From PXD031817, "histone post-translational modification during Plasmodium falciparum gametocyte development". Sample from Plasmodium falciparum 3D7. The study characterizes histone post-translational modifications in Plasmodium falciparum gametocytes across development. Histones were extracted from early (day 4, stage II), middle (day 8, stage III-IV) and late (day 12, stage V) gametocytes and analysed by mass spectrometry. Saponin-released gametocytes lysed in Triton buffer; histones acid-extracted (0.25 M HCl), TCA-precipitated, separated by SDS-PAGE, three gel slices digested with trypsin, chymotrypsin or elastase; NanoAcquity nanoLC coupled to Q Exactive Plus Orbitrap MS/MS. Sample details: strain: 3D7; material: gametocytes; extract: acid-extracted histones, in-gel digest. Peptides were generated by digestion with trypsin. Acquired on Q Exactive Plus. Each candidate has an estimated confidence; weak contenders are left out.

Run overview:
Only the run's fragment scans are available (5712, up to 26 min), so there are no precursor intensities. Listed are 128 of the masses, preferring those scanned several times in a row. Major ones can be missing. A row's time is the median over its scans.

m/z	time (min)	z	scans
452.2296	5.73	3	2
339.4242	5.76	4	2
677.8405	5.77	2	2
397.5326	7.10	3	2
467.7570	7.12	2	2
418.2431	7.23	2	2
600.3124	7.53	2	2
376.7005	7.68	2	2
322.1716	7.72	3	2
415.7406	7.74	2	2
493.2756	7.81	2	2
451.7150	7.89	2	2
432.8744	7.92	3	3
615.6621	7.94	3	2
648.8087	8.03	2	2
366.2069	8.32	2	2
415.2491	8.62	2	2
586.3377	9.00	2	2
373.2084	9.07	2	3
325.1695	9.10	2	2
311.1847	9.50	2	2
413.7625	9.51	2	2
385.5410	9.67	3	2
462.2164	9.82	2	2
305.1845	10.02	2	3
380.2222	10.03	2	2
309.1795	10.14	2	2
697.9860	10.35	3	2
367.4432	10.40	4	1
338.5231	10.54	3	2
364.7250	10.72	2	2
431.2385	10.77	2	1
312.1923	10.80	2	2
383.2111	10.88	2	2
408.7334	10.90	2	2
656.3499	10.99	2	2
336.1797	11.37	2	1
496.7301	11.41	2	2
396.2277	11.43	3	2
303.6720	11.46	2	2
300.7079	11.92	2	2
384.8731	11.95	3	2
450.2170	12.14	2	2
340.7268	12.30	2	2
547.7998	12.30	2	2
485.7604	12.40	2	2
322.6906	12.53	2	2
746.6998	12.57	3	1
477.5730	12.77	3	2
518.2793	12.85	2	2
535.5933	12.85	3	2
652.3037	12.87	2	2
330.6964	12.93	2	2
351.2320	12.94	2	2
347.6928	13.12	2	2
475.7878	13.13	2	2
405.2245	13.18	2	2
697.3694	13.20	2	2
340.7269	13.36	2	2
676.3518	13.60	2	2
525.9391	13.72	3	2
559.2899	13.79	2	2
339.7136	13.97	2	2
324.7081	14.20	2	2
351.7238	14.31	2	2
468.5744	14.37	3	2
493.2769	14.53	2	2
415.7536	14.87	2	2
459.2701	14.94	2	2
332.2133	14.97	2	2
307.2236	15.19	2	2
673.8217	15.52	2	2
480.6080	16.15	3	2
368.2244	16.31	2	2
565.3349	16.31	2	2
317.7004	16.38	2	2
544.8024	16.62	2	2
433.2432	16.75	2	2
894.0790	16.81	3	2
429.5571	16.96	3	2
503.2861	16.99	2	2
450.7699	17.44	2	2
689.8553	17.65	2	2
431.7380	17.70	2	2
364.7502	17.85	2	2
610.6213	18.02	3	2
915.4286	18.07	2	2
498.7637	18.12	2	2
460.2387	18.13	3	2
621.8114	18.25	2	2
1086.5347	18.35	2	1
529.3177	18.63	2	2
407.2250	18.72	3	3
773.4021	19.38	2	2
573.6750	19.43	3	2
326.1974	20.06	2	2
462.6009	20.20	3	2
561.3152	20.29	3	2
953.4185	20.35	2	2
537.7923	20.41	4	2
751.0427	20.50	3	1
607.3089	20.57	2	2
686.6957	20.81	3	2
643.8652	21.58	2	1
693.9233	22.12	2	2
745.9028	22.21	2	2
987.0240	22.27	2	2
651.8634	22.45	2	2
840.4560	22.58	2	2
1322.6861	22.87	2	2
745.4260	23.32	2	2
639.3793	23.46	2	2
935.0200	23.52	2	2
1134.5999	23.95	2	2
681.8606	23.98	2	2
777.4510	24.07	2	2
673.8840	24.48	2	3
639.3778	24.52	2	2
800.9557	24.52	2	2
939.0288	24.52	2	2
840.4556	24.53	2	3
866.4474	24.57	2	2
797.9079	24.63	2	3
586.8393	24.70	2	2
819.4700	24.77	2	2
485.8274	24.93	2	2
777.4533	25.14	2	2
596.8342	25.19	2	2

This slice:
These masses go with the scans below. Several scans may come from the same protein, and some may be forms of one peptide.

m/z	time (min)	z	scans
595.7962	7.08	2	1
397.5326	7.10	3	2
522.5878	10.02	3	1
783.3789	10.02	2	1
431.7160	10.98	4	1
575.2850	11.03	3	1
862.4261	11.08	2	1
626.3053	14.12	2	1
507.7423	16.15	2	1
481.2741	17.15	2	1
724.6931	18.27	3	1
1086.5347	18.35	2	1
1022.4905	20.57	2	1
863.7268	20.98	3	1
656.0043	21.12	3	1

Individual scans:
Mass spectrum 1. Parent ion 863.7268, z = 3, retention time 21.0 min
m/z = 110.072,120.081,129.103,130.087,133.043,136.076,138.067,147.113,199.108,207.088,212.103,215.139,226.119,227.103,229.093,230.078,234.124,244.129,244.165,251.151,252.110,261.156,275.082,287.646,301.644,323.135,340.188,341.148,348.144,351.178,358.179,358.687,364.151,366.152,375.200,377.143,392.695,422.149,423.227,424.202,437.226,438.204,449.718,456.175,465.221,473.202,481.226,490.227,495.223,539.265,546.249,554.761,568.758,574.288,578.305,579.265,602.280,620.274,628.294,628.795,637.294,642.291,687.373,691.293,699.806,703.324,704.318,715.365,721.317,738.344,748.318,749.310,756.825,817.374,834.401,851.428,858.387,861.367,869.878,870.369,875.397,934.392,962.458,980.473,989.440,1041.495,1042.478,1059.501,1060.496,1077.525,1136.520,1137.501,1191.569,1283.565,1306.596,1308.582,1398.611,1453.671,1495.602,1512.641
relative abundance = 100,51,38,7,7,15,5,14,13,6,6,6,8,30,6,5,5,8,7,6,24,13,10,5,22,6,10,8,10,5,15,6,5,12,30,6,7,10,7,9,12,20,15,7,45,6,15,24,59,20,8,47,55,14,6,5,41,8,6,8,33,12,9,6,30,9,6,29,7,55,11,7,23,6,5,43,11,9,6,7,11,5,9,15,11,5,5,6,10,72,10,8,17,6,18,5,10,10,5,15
Proposed peptide: HNNVHLC[Carbamidomethyl]NFFDNPELTFDNNK
ID confidence: 0.99
From: Gametocyte surface protein P230 (PFS230, P68874)
Assignments: 110.072: imm(H), 120.081: imm(F), 129.103: y(1)-H2O, 130.087: y(1)-NH3, 133.043: imm(C(cam)), 147.113: y(1), 199.108: internal PE-CO, 212.103: internal NP, 215.139: internal LT, 227.103: internal PE, 229.093: internal NN, 230.078: internal DN, 244.129: y(2)-NH3, 251.151: internal HL, 252.110: b(2), 261.156: y(2), 275.082: internal C[Carbamidomethyl]N, 301.644: b(5)^2, 323.135: internal NPE-H2O, 340.188: internal PEL, 341.148: internal NPE, 348.144: b(3)-H2O, 351.178: internal NVH, 364.151: internal TFD, 366.152: b(3), 375.200: y(3), 422.149: internal C[Carbamidomethyl]NF, 437.226: a(4), 438.204: b(7)^2, 456.175: internal DNPE, 465.221: b(4), 473.202: y(4)-NH3, 490.227: y(4), 495.223: b(8)^2, 539.265: y(9)^2, 568.758: b(9)^2, 574.288: a(5), 602.280: b(5), 620.274: y(5)-NH3, 637.294: y(5), 642.291: b(10)^2, 687.373: a(6), 691.293: b(11)-NH3^2, 699.806: b(11)^2, 715.365: b(6), 721.317: y(6)-NH3, 738.344: y(6), 748.318: b(12)-NH3^2, 756.825: b(12)^2, 834.401: y(7)-NH3, 851.428: y(7), 861.367: b(14)-NH3^2, 869.878: b(14)^2, 875.397: b(7), 962.458: y(8)-H2O, 980.473: y(8), 989.440: b(8), 1060.496: y(9)-NH3, 1077.525: y(9), 1191.569: y(10), 1306.596: y(11), 1398.611: b(11), 1453.671: y(12), 1512.641: b(12)

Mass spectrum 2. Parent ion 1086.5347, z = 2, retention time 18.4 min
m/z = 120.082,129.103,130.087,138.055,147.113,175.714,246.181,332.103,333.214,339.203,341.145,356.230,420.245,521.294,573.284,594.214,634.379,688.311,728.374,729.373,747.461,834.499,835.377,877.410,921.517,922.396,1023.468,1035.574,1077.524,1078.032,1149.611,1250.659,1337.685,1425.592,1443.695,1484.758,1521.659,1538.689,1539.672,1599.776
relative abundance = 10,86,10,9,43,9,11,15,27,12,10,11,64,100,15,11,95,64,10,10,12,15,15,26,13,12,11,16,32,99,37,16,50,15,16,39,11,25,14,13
Proposed peptide: KINGC[Carbamidomethyl]DFSTNNSSILTSSVK
ID confidence: 0.99
From: Gametocyte surface protein P230 (PFS230, P68874)
Assignments: 120.082: imm(F), 129.103: y(1)-H2O, 130.087: y(1)-NH3, 147.113: y(1), 246.181: y(2), 332.103: internal NGC[Carbamidomethyl], 333.214: y(3), 339.203: b(3)-NH3, 356.230: b(3), 420.245: y(4), 521.294: y(5), 573.284: b(5), 634.379: y(6), 688.311: b(6), 747.461: y(7), 834.499: y(8), 835.377: b(7), 921.517: y(9), 922.396: b(8), 1023.468: b(9), 1035.574: y(10), 1077.524: prec-H2O^2, 1078.032: prec-NH3^2, 1149.611: y(11), 1250.659: y(12), 1337.685: y(13), 1425.592: b(13), 1484.758: y(14), 1521.659: b(14)-NH3, 1538.689: b(14), 1599.776: y(15)

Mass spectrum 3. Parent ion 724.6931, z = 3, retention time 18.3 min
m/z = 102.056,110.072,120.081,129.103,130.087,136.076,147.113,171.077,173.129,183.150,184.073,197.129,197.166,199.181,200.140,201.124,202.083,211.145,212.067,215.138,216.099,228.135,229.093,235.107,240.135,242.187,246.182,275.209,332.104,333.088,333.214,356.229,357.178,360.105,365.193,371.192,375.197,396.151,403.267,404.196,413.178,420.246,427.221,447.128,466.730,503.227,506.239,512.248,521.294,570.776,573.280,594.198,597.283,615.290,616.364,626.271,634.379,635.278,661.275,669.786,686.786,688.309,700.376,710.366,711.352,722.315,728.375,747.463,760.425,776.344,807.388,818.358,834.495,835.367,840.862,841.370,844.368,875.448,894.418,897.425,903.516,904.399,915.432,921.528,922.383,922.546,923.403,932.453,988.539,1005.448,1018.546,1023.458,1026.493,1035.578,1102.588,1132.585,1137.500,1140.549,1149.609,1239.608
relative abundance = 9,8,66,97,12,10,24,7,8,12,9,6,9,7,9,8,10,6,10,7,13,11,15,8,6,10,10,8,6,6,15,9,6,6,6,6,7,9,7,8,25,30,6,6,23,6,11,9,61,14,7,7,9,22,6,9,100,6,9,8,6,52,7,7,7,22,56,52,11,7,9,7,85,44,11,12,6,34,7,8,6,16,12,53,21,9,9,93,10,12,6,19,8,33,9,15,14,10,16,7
The same neutral mass as scan 2, at another charge and at about the same time. Recurring here: scan 2's y(4), y(5), y(6), y(7), y(8), y(9), y(10) and y(11).
Proposed peptide: KINGC[Carbamidomethyl]DFSTNNSSILTSSVK
ID confidence: 0.99
From: Gametocyte surface protein P230 (PFS230, P68874)
Assignments: 120.081: imm(F), 129.103: y(1)-H2O, 130.087: y(1)-NH3, 147.113: y(1), 173.129: internal SI-CO, 184.073: internal NS-H2O, 197.129: internal LT-H2O, 200.140: internal IN-CO, 201.124: internal SI, 202.083: internal NS, 215.138: internal LT, 216.099: internal TN, 228.135: internal IN, 229.093: internal NN, 235.107: internal FS, 242.187: b(2), 246.182: y(2), 332.104: internal NGC[Carbamidomethyl], 333.088: internal GC[Carbamidomethyl]D, 333.214: y(3), 356.229: b(3), 420.246: y(4), 447.128: internal NGC[Carbamidomethyl]D, 503.227: b(9)-H2O^2, 521.294: y(5), 573.280: b(5), 616.364: y(6)-H2O, 626.271: b(11)^2, 634.379: y(6), 661.275: b(12)-NH3^2, 669.786: b(12)^2, 688.309: b(6), 747.463: y(7), 818.358: b(7)-NH3, 834.495: y(8), 903.516: y(9)-H2O, 904.399: b(8)-H2O, 921.528: y(9), 1005.448: b(9)-H2O, 1018.546: y(10)-NH3, 1023.458: b(9), 1035.578: y(10), 1132.585: y(11)-NH3, 1137.500: b(10), 1149.609: y(11)

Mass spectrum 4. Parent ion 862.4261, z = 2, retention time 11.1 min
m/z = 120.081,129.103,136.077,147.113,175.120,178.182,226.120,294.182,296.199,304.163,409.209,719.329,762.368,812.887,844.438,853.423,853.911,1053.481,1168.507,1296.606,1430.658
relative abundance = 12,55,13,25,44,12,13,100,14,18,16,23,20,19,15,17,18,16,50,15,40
Proposed peptide: VTLNKDEKEEEDFK
ID confidence: 0.99
From: Gametocyte surface protein P230 (PFS230, P68874)
Assignments: 120.081: imm(F), 129.103: y(1)-H2O, 147.113: y(1), 294.182: y(2), 296.199: b(3)-H2O, 409.209: y(3), 762.368: y(12)^2, 812.887: y(13)^2, 853.423: prec-H2O^2, 853.911: prec-NH3^2, 1053.481: y(8), 1168.507: y(9), 1296.606: y(10), 1430.658: b(12)

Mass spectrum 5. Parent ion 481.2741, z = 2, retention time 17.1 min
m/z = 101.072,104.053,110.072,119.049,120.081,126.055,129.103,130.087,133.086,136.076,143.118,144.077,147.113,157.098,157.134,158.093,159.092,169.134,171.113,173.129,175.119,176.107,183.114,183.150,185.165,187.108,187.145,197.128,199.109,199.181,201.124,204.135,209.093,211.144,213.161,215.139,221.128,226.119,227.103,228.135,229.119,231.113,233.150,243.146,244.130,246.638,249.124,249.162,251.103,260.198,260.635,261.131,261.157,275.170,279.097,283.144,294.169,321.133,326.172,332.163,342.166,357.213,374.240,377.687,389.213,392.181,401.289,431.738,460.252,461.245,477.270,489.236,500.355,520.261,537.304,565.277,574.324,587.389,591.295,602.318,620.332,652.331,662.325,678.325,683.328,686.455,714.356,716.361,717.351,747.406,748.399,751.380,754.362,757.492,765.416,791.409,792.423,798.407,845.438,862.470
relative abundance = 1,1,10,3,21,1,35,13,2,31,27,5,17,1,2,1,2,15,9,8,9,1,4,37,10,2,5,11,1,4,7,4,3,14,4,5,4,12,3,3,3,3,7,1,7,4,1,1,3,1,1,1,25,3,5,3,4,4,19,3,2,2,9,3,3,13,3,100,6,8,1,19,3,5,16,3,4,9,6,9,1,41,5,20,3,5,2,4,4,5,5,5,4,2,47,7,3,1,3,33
Proposed peptide: VPLDYINK
ID confidence: 0.99
From: Gametocyte surface protein P230 (PFS230, P68874)
Assignments: 129.103: y(1)-H2O, 130.087: y(1)-NH3, 136.076: imm(Y), 147.113: y(1), 169.134: a(2), 183.150: internal PL-CO, 197.128: b(2), 201.124: internal LD-CO, 211.144: internal PL, 228.135: internal IN, 229.119: internal LD, 243.146: y(2)-H2O, 244.130: y(2)-NH3, 251.103: internal DY-CO, 261.157: y(2), 279.097: internal DY, 326.172: internal PLD, 357.213: y(3)-NH3, 374.240: y(3), 392.181: internal LDY, 431.738: y(7)^2, 489.236: internal PLDY, 537.304: y(4), 602.318: internal PLDYI, 652.331: y(5), 716.361: internal PLDYIN, 747.406: y(6)-H2O, 765.416: y(6), 798.407: b(7)-NH3, 845.438: y(7)-NH3, 862.470: y(7)
Probably co-isolated: RHPEYAVSVLLR, charge 3, m/z 480.61; its peaks: 175.119: y(1), 294.169: b(2), 401.289: y(3), 500.355: y(4), 520.261: b(4), 587.389: y(5), 683.328: b(5), 686.455: y(6), 754.362: b(6), 757.492: y(7)

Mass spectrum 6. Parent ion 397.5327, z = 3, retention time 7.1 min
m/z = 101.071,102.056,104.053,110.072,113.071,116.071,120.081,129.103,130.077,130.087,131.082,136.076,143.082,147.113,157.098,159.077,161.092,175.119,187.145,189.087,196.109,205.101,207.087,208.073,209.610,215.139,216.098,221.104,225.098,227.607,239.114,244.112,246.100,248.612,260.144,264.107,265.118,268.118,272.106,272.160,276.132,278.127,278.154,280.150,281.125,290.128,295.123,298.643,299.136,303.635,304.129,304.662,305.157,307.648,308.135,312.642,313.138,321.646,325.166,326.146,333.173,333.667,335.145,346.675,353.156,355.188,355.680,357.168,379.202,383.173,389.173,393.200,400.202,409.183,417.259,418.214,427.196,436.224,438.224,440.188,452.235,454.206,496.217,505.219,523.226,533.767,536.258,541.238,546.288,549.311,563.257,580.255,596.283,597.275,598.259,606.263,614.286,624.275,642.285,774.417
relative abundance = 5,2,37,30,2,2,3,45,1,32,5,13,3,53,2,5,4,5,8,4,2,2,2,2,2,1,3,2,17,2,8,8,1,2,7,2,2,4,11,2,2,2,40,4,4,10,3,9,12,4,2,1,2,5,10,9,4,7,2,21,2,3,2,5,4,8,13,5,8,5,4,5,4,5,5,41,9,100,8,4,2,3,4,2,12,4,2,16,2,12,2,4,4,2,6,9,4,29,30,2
Proposed peptide: TSHTNTIGTMK
ID confidence: 0.99
From: Gametocyte surface protein P230 (PFS230, P68874)
Assignments: 104.053: imm(M), 110.072: imm(H), 129.103: y(1)-H2O, 130.087: y(1)-NH3, 131.082: internal GT-CO, 147.113: y(1), 159.077: internal GT, 161.092: a(2), 187.145: internal TI-CO, 189.087: b(2), 207.087: internal SH-H2O, 209.610: y(4)-H2O^2, 215.139: internal TI, 216.098: internal TN, 221.104: internal HT-H2O, 225.098: internal SH, 239.114: internal HT, 260.144: y(2)-H2O, 272.160: internal TIG, 278.154: y(2), 308.135: b(3)-H2O, 312.642: b(6)-H2O^2, 321.646: b(6)^2, 326.146: b(3), 335.145: internal HTN-H2O, 353.156: internal HTN, 379.202: y(3), 409.183: b(4)-H2O, 418.214: y(4)-H2O, 427.196: b(4), 436.224: y(4), 440.188: internal SHTN, 454.206: internal HTNT, 523.226: b(5)-H2O, 541.238: b(5), 549.311: y(5), 624.275: b(6)-H2O, 642.285: b(6)

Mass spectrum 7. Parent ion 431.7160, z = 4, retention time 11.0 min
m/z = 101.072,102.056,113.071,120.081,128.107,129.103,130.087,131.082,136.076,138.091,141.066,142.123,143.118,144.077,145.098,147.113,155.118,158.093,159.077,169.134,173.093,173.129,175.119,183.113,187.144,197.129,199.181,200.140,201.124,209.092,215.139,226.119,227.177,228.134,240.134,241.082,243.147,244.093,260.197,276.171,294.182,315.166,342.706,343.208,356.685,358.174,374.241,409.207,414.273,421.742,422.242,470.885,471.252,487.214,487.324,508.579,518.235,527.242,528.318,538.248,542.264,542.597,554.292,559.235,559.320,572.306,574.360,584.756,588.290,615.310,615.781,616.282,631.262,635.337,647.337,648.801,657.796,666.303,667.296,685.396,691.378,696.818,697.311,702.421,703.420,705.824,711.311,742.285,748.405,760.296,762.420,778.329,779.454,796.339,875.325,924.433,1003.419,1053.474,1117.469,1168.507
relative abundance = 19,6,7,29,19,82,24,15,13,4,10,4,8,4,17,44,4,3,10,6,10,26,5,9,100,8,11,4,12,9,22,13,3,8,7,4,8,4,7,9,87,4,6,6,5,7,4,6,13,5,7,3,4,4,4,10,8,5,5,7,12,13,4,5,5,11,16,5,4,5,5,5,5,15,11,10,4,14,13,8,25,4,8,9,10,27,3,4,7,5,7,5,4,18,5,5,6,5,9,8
Same neutral mass as scan 4, in a different charge state and at about the same time. The peaks in common include scan 4's y(1), y(2), y(3), y(8) and y(9).
Proposed peptide: VTLNKDEKEEEDFK
ID confidence: 0.99
From: Gametocyte surface protein P230 (PFS230, P68874)
Assignments: 102.056: imm(E), 120.081: imm(F), 129.103: y(1)-H2O, 130.087: y(1)-NH3, 147.113: y(1), 173.129: a(2), 183.113: b(2)-H2O, 201.124: b(2), 276.171: y(2)-H2O, 294.182: y(2), 358.174: internal NKD, 409.207: y(3), 470.885: y(11)^3, 487.214: internal NKDE, 508.579: y(12)^3, 518.235: y(8)-H2O^2, 527.242: y(8)^2, 538.248: y(4), 542.264: y(13)^3, 542.597: y(13)^3+i, 584.756: y(9)^2, 648.801: y(10)^2, 667.296: y(5), 696.818: y(11)-H2O^2, 697.311: y(11)-NH3^2, 705.824: y(11)^2, 778.329: y(6)-H2O, 796.339: y(6), 924.433: y(7), 1053.474: y(8), 1168.507: y(9)

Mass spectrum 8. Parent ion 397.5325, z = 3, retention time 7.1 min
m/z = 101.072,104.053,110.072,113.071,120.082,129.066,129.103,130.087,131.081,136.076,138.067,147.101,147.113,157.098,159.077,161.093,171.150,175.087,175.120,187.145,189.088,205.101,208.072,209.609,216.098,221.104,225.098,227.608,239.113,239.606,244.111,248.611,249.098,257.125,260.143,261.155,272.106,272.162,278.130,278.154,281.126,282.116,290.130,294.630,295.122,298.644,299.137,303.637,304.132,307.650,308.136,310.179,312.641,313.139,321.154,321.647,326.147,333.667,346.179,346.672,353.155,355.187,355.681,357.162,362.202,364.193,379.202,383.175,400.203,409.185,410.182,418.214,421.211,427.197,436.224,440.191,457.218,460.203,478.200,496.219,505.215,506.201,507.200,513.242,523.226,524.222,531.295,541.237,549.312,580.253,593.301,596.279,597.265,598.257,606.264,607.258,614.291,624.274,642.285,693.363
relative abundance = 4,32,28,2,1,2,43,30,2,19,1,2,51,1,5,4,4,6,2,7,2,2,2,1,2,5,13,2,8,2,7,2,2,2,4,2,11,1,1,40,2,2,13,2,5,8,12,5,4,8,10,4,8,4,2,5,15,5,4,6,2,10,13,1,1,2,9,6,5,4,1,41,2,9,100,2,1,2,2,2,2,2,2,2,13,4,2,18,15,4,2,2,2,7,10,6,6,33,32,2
Same precursor as scan 6 and at about the same time. Shared peaks include that scan's b(5), b(6), b(6)^2, y(1), y(2), y(3), y(4) and y(5).
Proposed peptide: TSHTNTIGTMK
ID confidence: 0.99
From: Gametocyte surface protein P230 (PFS230, P68874)
Assignments: 104.053: imm(M), 110.072: imm(H), 129.103: y(1)-H2O, 130.087: y(1)-NH3, 131.081: internal GT-CO, 147.113: y(1), 159.077: internal GT, 161.093: a(2), 189.088: b(2), 209.609: y(4)-H2O^2, 216.098: internal TN, 221.104: internal HT-H2O, 225.098: internal SH, 239.113: internal HT, 260.143: y(2)-H2O, 272.162: internal TIG, 278.154: y(2), 308.136: b(3)-H2O, 312.641: b(6)-H2O^2, 321.647: b(6)^2, 326.147: b(3), 353.155: internal HTN, 379.202: y(3), 409.185: b(4)-H2O, 418.214: y(4)-H2O, 427.197: b(4), 436.224: y(4), 440.191: internal SHTN, 457.218: b(9)^2, 513.242: a(5), 523.226: b(5)-H2O, 531.295: y(5)-H2O, 541.237: b(5), 549.312: y(5), 614.291: a(6), 624.274: b(6)-H2O, 642.285: b(6)

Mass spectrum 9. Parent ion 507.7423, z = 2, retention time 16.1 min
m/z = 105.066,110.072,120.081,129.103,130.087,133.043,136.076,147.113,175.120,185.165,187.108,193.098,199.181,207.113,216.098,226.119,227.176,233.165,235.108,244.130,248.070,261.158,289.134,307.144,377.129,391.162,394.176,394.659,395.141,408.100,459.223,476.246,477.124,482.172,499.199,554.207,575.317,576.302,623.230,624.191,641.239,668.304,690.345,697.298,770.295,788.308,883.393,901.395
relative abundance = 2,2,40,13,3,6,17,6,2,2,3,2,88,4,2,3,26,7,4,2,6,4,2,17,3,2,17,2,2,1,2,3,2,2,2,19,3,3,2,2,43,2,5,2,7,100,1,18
Proposed peptide: LLFSC[Carbamidomethyl]SC[Carbamidomethyl]K
ID confidence: 0.99
From: Gametocyte surface protein P230 (PFS230, P68874)
Assignments: 120.081: imm(F), 129.103: y(1)-H2O, 130.087: y(1)-NH3, 133.043: imm(C(cam)), 147.113: y(1), 199.181: a(2), 207.113: internal FS-CO, 227.176: b(2), 233.165: internal LF-CO, 235.108: internal FS, 248.070: internal SC[Carbamidomethyl], 261.158: internal LF, 289.134: y(2)-H2O, 307.144: y(2), 377.129: internal FSC[Carbamidomethyl]-H2O, 394.176: y(3), 394.659: y(6)^2, 395.141: internal FSC[Carbamidomethyl], 408.100: internal C[Carbamidomethyl]SC[Carbamidomethyl], 482.172: internal FSC[Carbamidomethyl]S, 554.207: y(4), 623.230: y(5)-H2O, 641.239: y(5), 770.295: y(6)-H2O, 788.308: y(6), 901.395: y(7)

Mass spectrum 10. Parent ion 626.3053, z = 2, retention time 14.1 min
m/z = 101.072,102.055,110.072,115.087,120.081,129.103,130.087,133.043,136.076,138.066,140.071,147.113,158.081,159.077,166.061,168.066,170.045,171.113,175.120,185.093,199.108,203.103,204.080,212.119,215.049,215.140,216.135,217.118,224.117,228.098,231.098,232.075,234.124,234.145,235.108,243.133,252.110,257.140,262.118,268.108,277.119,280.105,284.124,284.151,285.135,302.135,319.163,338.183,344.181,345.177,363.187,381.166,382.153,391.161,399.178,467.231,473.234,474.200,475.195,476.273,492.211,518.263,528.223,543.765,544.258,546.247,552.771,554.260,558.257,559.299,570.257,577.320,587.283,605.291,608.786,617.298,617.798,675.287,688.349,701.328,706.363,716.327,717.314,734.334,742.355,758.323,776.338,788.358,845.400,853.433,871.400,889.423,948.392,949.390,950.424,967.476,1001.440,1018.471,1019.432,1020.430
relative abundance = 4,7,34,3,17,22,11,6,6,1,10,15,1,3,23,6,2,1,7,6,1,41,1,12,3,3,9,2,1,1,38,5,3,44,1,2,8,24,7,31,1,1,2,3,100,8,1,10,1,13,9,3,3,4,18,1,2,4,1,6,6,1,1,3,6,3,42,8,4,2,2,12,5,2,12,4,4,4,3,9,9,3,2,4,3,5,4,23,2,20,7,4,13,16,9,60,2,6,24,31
Proposed peptide: FHNFETLESK
ID confidence: 0.99
From: Gametocyte surface protein P230 (PFS230, P68874)
Assignments: 102.055: imm(E), 110.072: imm(H), 120.081: imm(F), 129.103: y(1)-H2O, 130.087: y(1)-NH3, 147.113: y(1), 203.103: internal ET-CO, 215.140: internal TL, 216.135: y(2)-H2O, 217.118: y(2)-NH3, 231.098: internal ET, 234.124: internal NF-CO, 234.145: y(2), 243.133: internal LE, 252.110: internal HN, 257.140: a(2), 262.118: internal NF, 277.119: internal FE, 285.135: b(2), 344.181: internal ETL, 345.177: y(3)-H2O, 363.187: y(3), 381.166: b(3)-H2O, 382.153: b(3)-NH3, 391.161: internal NFE, 399.178: b(3), 476.273: y(4), 492.211: internal NFET, 528.223: internal HNFE, 543.765: y(9)-H2O^2, 544.258: y(9)-NH3^2, 546.247: b(4), 552.771: y(9)^2, 577.320: y(5), 617.298: prec-H2O^2, 617.798: prec-NH3^2, 675.287: b(5), 688.349: y(6)-H2O, 706.363: y(6), 758.323: b(6)-H2O, 776.338: b(6), 853.433: y(7), 889.423: b(7), 967.476: y(8), 1001.440: b(8)-NH3, 1018.471: b(8)

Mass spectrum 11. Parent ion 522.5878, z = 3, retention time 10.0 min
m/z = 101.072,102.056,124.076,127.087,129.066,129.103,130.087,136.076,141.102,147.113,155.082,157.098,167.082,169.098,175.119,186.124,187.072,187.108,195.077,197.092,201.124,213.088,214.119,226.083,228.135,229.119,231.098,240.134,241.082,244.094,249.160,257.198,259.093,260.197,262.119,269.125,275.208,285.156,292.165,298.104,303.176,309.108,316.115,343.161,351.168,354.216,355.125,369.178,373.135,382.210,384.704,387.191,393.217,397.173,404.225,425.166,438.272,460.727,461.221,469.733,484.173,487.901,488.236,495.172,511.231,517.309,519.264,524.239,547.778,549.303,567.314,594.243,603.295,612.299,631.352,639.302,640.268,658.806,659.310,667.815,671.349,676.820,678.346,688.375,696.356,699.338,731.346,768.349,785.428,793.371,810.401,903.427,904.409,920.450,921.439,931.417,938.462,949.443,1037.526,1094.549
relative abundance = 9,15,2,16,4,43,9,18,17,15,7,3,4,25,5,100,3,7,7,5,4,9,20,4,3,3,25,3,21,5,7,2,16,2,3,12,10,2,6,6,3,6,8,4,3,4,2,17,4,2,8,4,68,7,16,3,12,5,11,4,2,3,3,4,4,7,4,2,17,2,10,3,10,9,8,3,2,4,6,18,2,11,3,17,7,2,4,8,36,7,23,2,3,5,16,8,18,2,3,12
Proposed peptide: NVEEGVQNEEYKK
ID confidence: 0.99
From: Gametocyte surface protein P230 (PFS230, P68874)
Assignments: 101.072: imm(Q), 102.056: imm(E), 129.103: y(1)-H2O, 130.087: y(1)-NH3, 136.076: imm(Y), 147.113: y(1), 186.124: a(2), 197.092: b(2)-NH3, 214.119: b(2), 257.198: y(2)-H2O, 275.208: y(2), 285.156: internal GVQ, 298.104: internal EEG-H2O, 316.115: internal EEG, 343.161: b(3), 355.125: internal NEE-H2O, 373.135: internal NEE, 438.272: y(3), 460.727: y(7)-H2O^2, 461.221: y(7)-NH3^2, 469.733: y(7)^2, 519.264: y(8)^2, 547.778: y(9)^2, 549.303: y(4)-H2O, 567.314: y(4), 603.295: y(10)-H2O^2, 612.299: y(10)^2, 667.815: y(11)-H2O^2, 676.820: y(11)^2, 678.346: y(5)-H2O, 696.356: y(5), 793.371: y(6)-NH3, 810.401: y(6), 920.450: y(7)-H2O, 921.439: y(7)-NH3, 938.462: y(7), 1037.526: y(8), 1094.549: y(9)

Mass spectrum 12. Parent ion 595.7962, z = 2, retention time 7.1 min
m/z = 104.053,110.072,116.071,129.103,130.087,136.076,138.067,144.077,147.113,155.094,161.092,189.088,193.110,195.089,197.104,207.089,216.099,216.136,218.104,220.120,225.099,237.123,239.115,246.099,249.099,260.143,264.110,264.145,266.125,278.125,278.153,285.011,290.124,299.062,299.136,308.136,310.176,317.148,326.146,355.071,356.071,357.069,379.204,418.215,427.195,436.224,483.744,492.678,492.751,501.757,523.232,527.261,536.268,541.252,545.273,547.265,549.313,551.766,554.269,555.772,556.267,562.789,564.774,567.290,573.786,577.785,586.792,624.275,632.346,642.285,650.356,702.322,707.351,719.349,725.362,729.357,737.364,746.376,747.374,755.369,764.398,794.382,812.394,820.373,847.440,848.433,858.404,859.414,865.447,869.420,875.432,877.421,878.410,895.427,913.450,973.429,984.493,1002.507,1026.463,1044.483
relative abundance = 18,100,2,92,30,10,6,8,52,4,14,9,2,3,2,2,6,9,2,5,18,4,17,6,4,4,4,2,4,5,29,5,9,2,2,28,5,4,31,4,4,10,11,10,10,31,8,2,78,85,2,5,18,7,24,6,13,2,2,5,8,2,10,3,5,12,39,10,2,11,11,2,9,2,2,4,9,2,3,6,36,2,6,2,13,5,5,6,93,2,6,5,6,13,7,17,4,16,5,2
Same neutral mass as scan 6, at another charge and at about the same time. Shared peaks include that scan's b(3), b(4), b(6), y(1), y(2), y(3), y(4) and y(5).
Proposed peptide: TSHTNTIGTMK
ID confidence: 0.99
From: Gametocyte surface protein P230 (PFS230, P68874)
Assignments: 104.053: imm(M), 110.072: imm(H), 129.103: y(1)-H2O, 130.087: y(1)-NH3, 147.113: y(1), 161.092: a(2), 189.088: b(2), 197.104: internal SH-CO, 207.089: internal SH-H2O, 216.099: internal TN, 225.099: internal SH, 239.115: internal HT, 260.143: y(2)-H2O, 278.153: y(2), 299.136: internal TNT-H2O, 308.136: b(3)-H2O, 317.148: internal TNT, 326.146: b(3), 379.204: y(3), 418.215: y(4)-H2O, 427.195: b(4), 436.224: y(4), 492.751: y(9)-H2O^2, 501.757: y(9)^2, 523.232: b(5)-H2O, 536.268: y(10)-H2O^2, 545.273: y(10)^2, 549.313: y(5), 586.792: prec-H2O^2, 624.275: b(6)-H2O, 632.346: y(6)-H2O, 642.285: b(6), 650.356: y(6), 737.364: b(7)-H2O, 747.374: y(7)-NH3, 755.369: b(7), 764.398: y(7), 794.382: b(8)-H2O, 812.394: b(8), 847.440: y(8)-H2O, 865.447: y(8), 895.427: b(9)-H2O, 984.493: y(9)-H2O, 1002.507: y(9), 1026.463: b(10)-H2O, 1044.483: b(10)

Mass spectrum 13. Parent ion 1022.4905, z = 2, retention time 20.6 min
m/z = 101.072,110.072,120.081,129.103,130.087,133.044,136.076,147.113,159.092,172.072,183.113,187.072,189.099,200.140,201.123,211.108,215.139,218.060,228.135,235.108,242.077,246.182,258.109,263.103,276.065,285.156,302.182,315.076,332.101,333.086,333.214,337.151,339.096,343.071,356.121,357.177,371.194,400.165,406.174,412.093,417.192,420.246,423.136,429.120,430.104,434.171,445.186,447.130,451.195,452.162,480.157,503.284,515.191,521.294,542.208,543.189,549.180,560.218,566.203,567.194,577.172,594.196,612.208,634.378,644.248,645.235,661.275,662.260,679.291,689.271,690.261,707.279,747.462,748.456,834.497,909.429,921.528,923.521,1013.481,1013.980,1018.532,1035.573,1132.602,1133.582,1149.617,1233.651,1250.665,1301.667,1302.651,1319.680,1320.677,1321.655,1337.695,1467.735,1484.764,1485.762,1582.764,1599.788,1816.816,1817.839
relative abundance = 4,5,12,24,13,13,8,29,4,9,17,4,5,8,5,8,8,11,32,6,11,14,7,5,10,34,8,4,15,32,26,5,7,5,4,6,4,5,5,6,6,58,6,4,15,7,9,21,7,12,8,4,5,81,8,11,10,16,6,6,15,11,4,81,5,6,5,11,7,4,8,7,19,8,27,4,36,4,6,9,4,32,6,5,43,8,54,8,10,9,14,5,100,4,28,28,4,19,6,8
Against scan 2, the neutral mass is about 128.09 Da lighter. Shared peaks include that scan's y(8), y(9), y(10), y(11), y(12), y(13), y(14) and y(15). Moved by the same mass: scan 2's b(3) to 228.135 (b(2) here), b(5) to 445.186 (b(4) here), b(6) to 560.218 (b(5) here), b(7) to 707.279 (b(6) here).
Proposed peptide: INGC[Carbamidomethyl]DFSTNNSSILTSSVK
ID confidence: 0.99
From: Gametocyte surface protein P230 (PFS230, P68874)
Assignments: 120.081: imm(F), 129.103: y(1)-H2O, 130.087: y(1)-NH3, 133.044: imm(C(cam)), 147.113: y(1), 172.072: internal NG, 183.113: internal SI-H2O, 200.140: a(2), 201.123: internal SI, 211.108: b(2)-NH3, 215.139: internal LT, 218.060: internal GC[Carbamidomethyl], 228.135: b(2), 235.108: internal FS, 246.182: y(2), 263.103: internal DF, 276.065: internal C[Carbamidomethyl]D, 285.156: b(3), 332.101: internal NGC[Carbamidomethyl], 333.086: internal GC[Carbamidomethyl]D, 333.214: y(3), 417.192: a(4), 420.246: y(4), 423.136: internal C[Carbamidomethyl]DF, 445.186: b(4), 447.130: internal NGC[Carbamidomethyl]D, 480.157: internal GC[Carbamidomethyl]DF, 503.284: y(5)-H2O, 521.294: y(5), 542.208: b(5)-H2O, 543.189: b(5)-NH3, 560.218: b(5), 634.378: y(6), 679.291: a(6), 689.271: b(6)-H2O, 690.261: b(6)-NH3, 707.279: b(6), 747.462: y(7), 834.497: y(8), 921.528: y(9), 1013.481: prec-H2O^2, 1013.980: prec-NH3^2, 1035.573: y(10), 1149.617: y(11), 1250.665: y(12), 1319.680: y(13)-H2O, 1320.677: y(13)-NH3, 1337.695: y(13), 1467.735: y(14)-NH3, 1484.764: y(14), 1485.762: y(14)+i, 1582.764: y(15)-NH3, 1599.788: y(15)

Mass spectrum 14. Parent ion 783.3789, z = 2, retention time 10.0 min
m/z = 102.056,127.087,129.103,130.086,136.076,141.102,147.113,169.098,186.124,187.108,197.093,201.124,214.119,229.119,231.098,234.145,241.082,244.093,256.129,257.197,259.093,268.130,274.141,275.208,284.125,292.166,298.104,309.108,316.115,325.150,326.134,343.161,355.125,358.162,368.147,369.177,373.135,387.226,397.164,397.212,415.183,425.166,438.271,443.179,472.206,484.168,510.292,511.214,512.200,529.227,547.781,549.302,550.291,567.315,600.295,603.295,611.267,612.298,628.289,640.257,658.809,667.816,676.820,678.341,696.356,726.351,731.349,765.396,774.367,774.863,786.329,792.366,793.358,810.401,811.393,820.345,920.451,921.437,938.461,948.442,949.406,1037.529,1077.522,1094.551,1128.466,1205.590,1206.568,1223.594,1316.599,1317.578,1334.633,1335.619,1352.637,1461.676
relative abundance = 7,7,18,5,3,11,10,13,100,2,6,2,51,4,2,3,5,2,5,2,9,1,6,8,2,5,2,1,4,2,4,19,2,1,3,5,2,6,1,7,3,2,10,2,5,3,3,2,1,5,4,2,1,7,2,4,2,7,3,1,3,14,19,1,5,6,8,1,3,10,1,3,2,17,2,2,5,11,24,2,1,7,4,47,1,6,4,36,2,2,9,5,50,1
Same neutral mass as scan 11, at another charge and at about the same time. Recurring here: scan 11's y(5), y(6), y(7), y(8), y(9), y(9)^2, y(10)^2 and y(11)^2.
Proposed peptide: NVEEGVQNEEYKK
ID confidence: 0.99
From: Gametocyte surface protein P230 (PFS230, P68874)
Assignments: 102.056: imm(E), 129.103: y(1)-H2O, 130.086: y(1)-NH3, 136.076: imm(Y), 147.113: y(1), 186.124: a(2), 197.093: b(2)-NH3, 201.124: internal VE-CO, 214.119: b(2), 229.119: internal VE, 231.098: internal EE-CO, 241.082: internal EE-H2O, 244.093: internal NE, 257.197: y(2)-H2O, 259.093: internal EE, 275.208: y(2), 292.166: internal YK, 298.104: internal EEG-H2O, 316.115: internal EEG, 325.150: b(3)-H2O, 326.134: b(3)-NH3, 343.161: b(3), 355.125: internal NEE-H2O, 358.162: internal VEE, 373.135: internal NEE, 415.183: internal VEEG, 438.271: y(3), 472.206: b(4), 511.214: b(5)-H2O, 512.200: b(5)-NH3, 529.227: b(5), 547.781: y(9)^2, 549.302: y(4)-H2O, 550.291: y(4)-NH3, 567.315: y(4), 603.295: y(10)-H2O^2, 611.267: b(6)-NH3, 612.298: y(10)^2, 628.289: b(6), 667.816: y(11)-H2O^2, 676.820: y(11)^2, 678.341: y(5)-H2O, 696.356: y(5), 726.351: y(12)^2, 774.367: prec-H2O^2, 774.863: prec-NH3^2, 810.401: y(6), 920.451: y(7)-H2O, 921.437: y(7)-NH3, 938.461: y(7), 1037.529: y(8), 1077.522: y(9)-NH3, 1094.551: y(9), 1205.590: y(10)-H2O, 1206.568: y(10)-NH3, 1223.594: y(10), 1334.633: y(11)-H2O, 1335.619: y(11)-NH3, 1352.637: y(11)

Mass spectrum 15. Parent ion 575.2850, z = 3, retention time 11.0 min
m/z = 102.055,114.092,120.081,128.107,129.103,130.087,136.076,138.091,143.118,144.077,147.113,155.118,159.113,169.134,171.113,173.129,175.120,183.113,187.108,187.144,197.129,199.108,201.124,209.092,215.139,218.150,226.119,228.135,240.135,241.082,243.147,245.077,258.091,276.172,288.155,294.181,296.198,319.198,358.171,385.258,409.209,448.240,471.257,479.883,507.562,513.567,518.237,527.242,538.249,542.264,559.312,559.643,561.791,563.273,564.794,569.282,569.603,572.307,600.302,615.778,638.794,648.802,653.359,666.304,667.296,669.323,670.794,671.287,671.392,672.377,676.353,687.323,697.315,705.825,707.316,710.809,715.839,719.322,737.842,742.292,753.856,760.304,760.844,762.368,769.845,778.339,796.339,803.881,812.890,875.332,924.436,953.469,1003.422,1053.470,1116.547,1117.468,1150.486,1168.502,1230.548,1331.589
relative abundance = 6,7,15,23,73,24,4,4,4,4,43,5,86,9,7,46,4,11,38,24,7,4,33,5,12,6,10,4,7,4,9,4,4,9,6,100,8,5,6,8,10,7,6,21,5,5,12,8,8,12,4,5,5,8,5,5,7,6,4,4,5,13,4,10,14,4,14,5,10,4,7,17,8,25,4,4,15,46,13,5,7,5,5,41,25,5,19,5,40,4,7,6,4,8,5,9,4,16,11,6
The same neutral mass as scan 7, at another charge and at about the same time. The peaks in common include that scan's y(6), y(7), y(8), y(8)^2, y(9), y(10)^2, y(11)^2 and y(13)^3.
Proposed peptide: VTLNKDEKEEEDFK
ID confidence: 0.99
From: Gametocyte surface protein P230 (PFS230, P68874)
Assignments: 102.055: imm(E), 120.081: imm(F), 129.103: y(1)-H2O, 130.087: y(1)-NH3, 147.113: y(1), 173.129: a(2), 183.113: b(2)-H2O, 187.144: internal TL-CO, 197.129: internal TL-H2O, 201.124: b(2), 215.139: internal TL, 228.135: internal LN, 243.147: internal NK, 245.077: internal DE, 276.172: y(2)-H2O, 294.181: y(2), 296.198: b(3)-H2O, 358.171: internal NKD, 409.209: y(3), 471.257: internal LNKD, 518.237: y(8)-H2O^2, 527.242: y(8)^2, 538.249: y(4), 542.264: y(13)^3, 569.282: prec-H2O^3, 648.802: y(10)^2, 653.359: b(6)-H2O, 667.296: y(5), 697.315: y(11)-NH3^2, 705.825: y(11)^2, 715.839: b(12)^2, 753.856: y(12)-NH3^2, 762.368: y(12)^2, 796.339: y(6), 803.881: y(13)-H2O^2, 812.890: y(13)^2, 924.436: y(7), 1053.470: y(8), 1150.486: y(9)-H2O, 1168.502: y(9)

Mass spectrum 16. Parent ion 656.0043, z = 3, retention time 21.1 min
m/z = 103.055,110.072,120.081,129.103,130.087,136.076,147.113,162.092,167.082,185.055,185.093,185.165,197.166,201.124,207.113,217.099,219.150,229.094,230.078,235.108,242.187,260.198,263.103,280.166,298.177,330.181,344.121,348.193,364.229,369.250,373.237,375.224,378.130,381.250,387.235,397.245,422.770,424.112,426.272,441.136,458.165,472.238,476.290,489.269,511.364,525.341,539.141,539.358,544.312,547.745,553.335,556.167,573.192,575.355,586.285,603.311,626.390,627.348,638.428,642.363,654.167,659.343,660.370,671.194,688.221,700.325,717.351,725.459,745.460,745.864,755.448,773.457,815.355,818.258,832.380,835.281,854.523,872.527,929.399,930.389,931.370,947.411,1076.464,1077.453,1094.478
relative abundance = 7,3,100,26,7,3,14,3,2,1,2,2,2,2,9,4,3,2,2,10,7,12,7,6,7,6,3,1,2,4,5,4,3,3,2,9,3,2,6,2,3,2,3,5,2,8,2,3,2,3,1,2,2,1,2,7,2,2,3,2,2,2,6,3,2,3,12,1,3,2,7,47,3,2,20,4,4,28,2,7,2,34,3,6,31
Proposed peptide: FSLKPSLVFDDNNNDIK
ID confidence: 0.99
From: Gametocyte surface protein P230 (PFS230, P68874)
Assignments: 120.081: imm(F), 129.103: y(1)-H2O, 130.087: y(1)-NH3, 147.113: y(1), 167.082: internal PS-H2O, 185.093: internal PS, 201.124: internal SL, 207.113: a(2), 217.099: b(2)-H2O, 229.094: internal NN, 230.078: internal DN, 235.108: b(2), 242.187: y(2)-H2O, 260.198: y(2), 263.103: internal FD, 280.166: internal PSL-H2O, 298.177: internal PSL, 330.181: b(3)-H2O, 344.121: internal DNN, 348.193: b(3), 375.224: y(3), 378.130: internal FDD, 387.235: b(7)^2, 397.245: internal PSLV, 426.272: internal SLKP, 458.165: internal DNNN, 472.238: y(4)-NH3, 476.290: b(4), 489.269: y(4), 544.312: internal PSLVF, 547.745: y(9)^2, 586.285: y(5)-NH3, 603.311: y(5), 642.363: b(6)-H2O, 659.343: internal PSLVFD, 660.370: b(6), 700.325: y(6)-NH3, 717.351: y(6), 745.460: a(7), 745.864: y(13)^2, 755.448: b(7)-H2O, 773.457: b(7), 815.355: y(7)-NH3, 832.380: y(7), 854.523: b(8)-H2O, 872.527: b(8), 929.399: y(8)-H2O, 930.389: y(8)-NH3, 947.411: y(8), 1076.464: y(9)-H2O, 1077.453: y(9)-NH3, 1094.478: y(9)

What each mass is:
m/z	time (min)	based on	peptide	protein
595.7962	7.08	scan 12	TSHTNTIGTMK	PFS230
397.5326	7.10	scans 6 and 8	TSHTNTIGTMK	PFS230
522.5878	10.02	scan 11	NVEEGVQNEEYKK	PFS230
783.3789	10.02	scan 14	NVEEGVQNEEYKK	PFS230
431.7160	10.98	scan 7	VTLNKDEKEEEDFK	PFS230
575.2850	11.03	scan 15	VTLNKDEKEEEDFK	PFS230
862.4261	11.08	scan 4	VTLNKDEKEEEDFK	PFS230
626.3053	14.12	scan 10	FHNFETLESK	PFS230
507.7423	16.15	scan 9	LLFSC[Carbamidomethyl]SC[Carbamidomethyl]K	PFS230
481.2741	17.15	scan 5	VPLDYINK	PFS230
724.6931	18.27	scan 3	KINGC[Carbamidomethyl]DFSTNNSSILTSSVK	PFS230
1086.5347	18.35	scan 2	KINGC[Carbamidomethyl]DFSTNNSSILTSSVK	PFS230
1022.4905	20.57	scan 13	INGC[Carbamidomethyl]DFSTNNSSILTSSVK	PFS230
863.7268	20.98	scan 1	HNNVHLC[Carbamidomethyl]NFFDNPELTFDNNK	PFS230
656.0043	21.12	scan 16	FSLKPSLVFDDNNNDIK	PFS230

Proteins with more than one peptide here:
- Scans 1, 2, 3, 4, 5, 6, 7, 8, 9, 10, 11, 12, 13, 14, 15 and 16: 10 peptides of Gametocyte surface protein P230 (PFS230, P68874). These scans cover residues 1773-1782, 1910-1929, 2003-2043, 2050-2070 and 2095-2124 of its 3135 residues.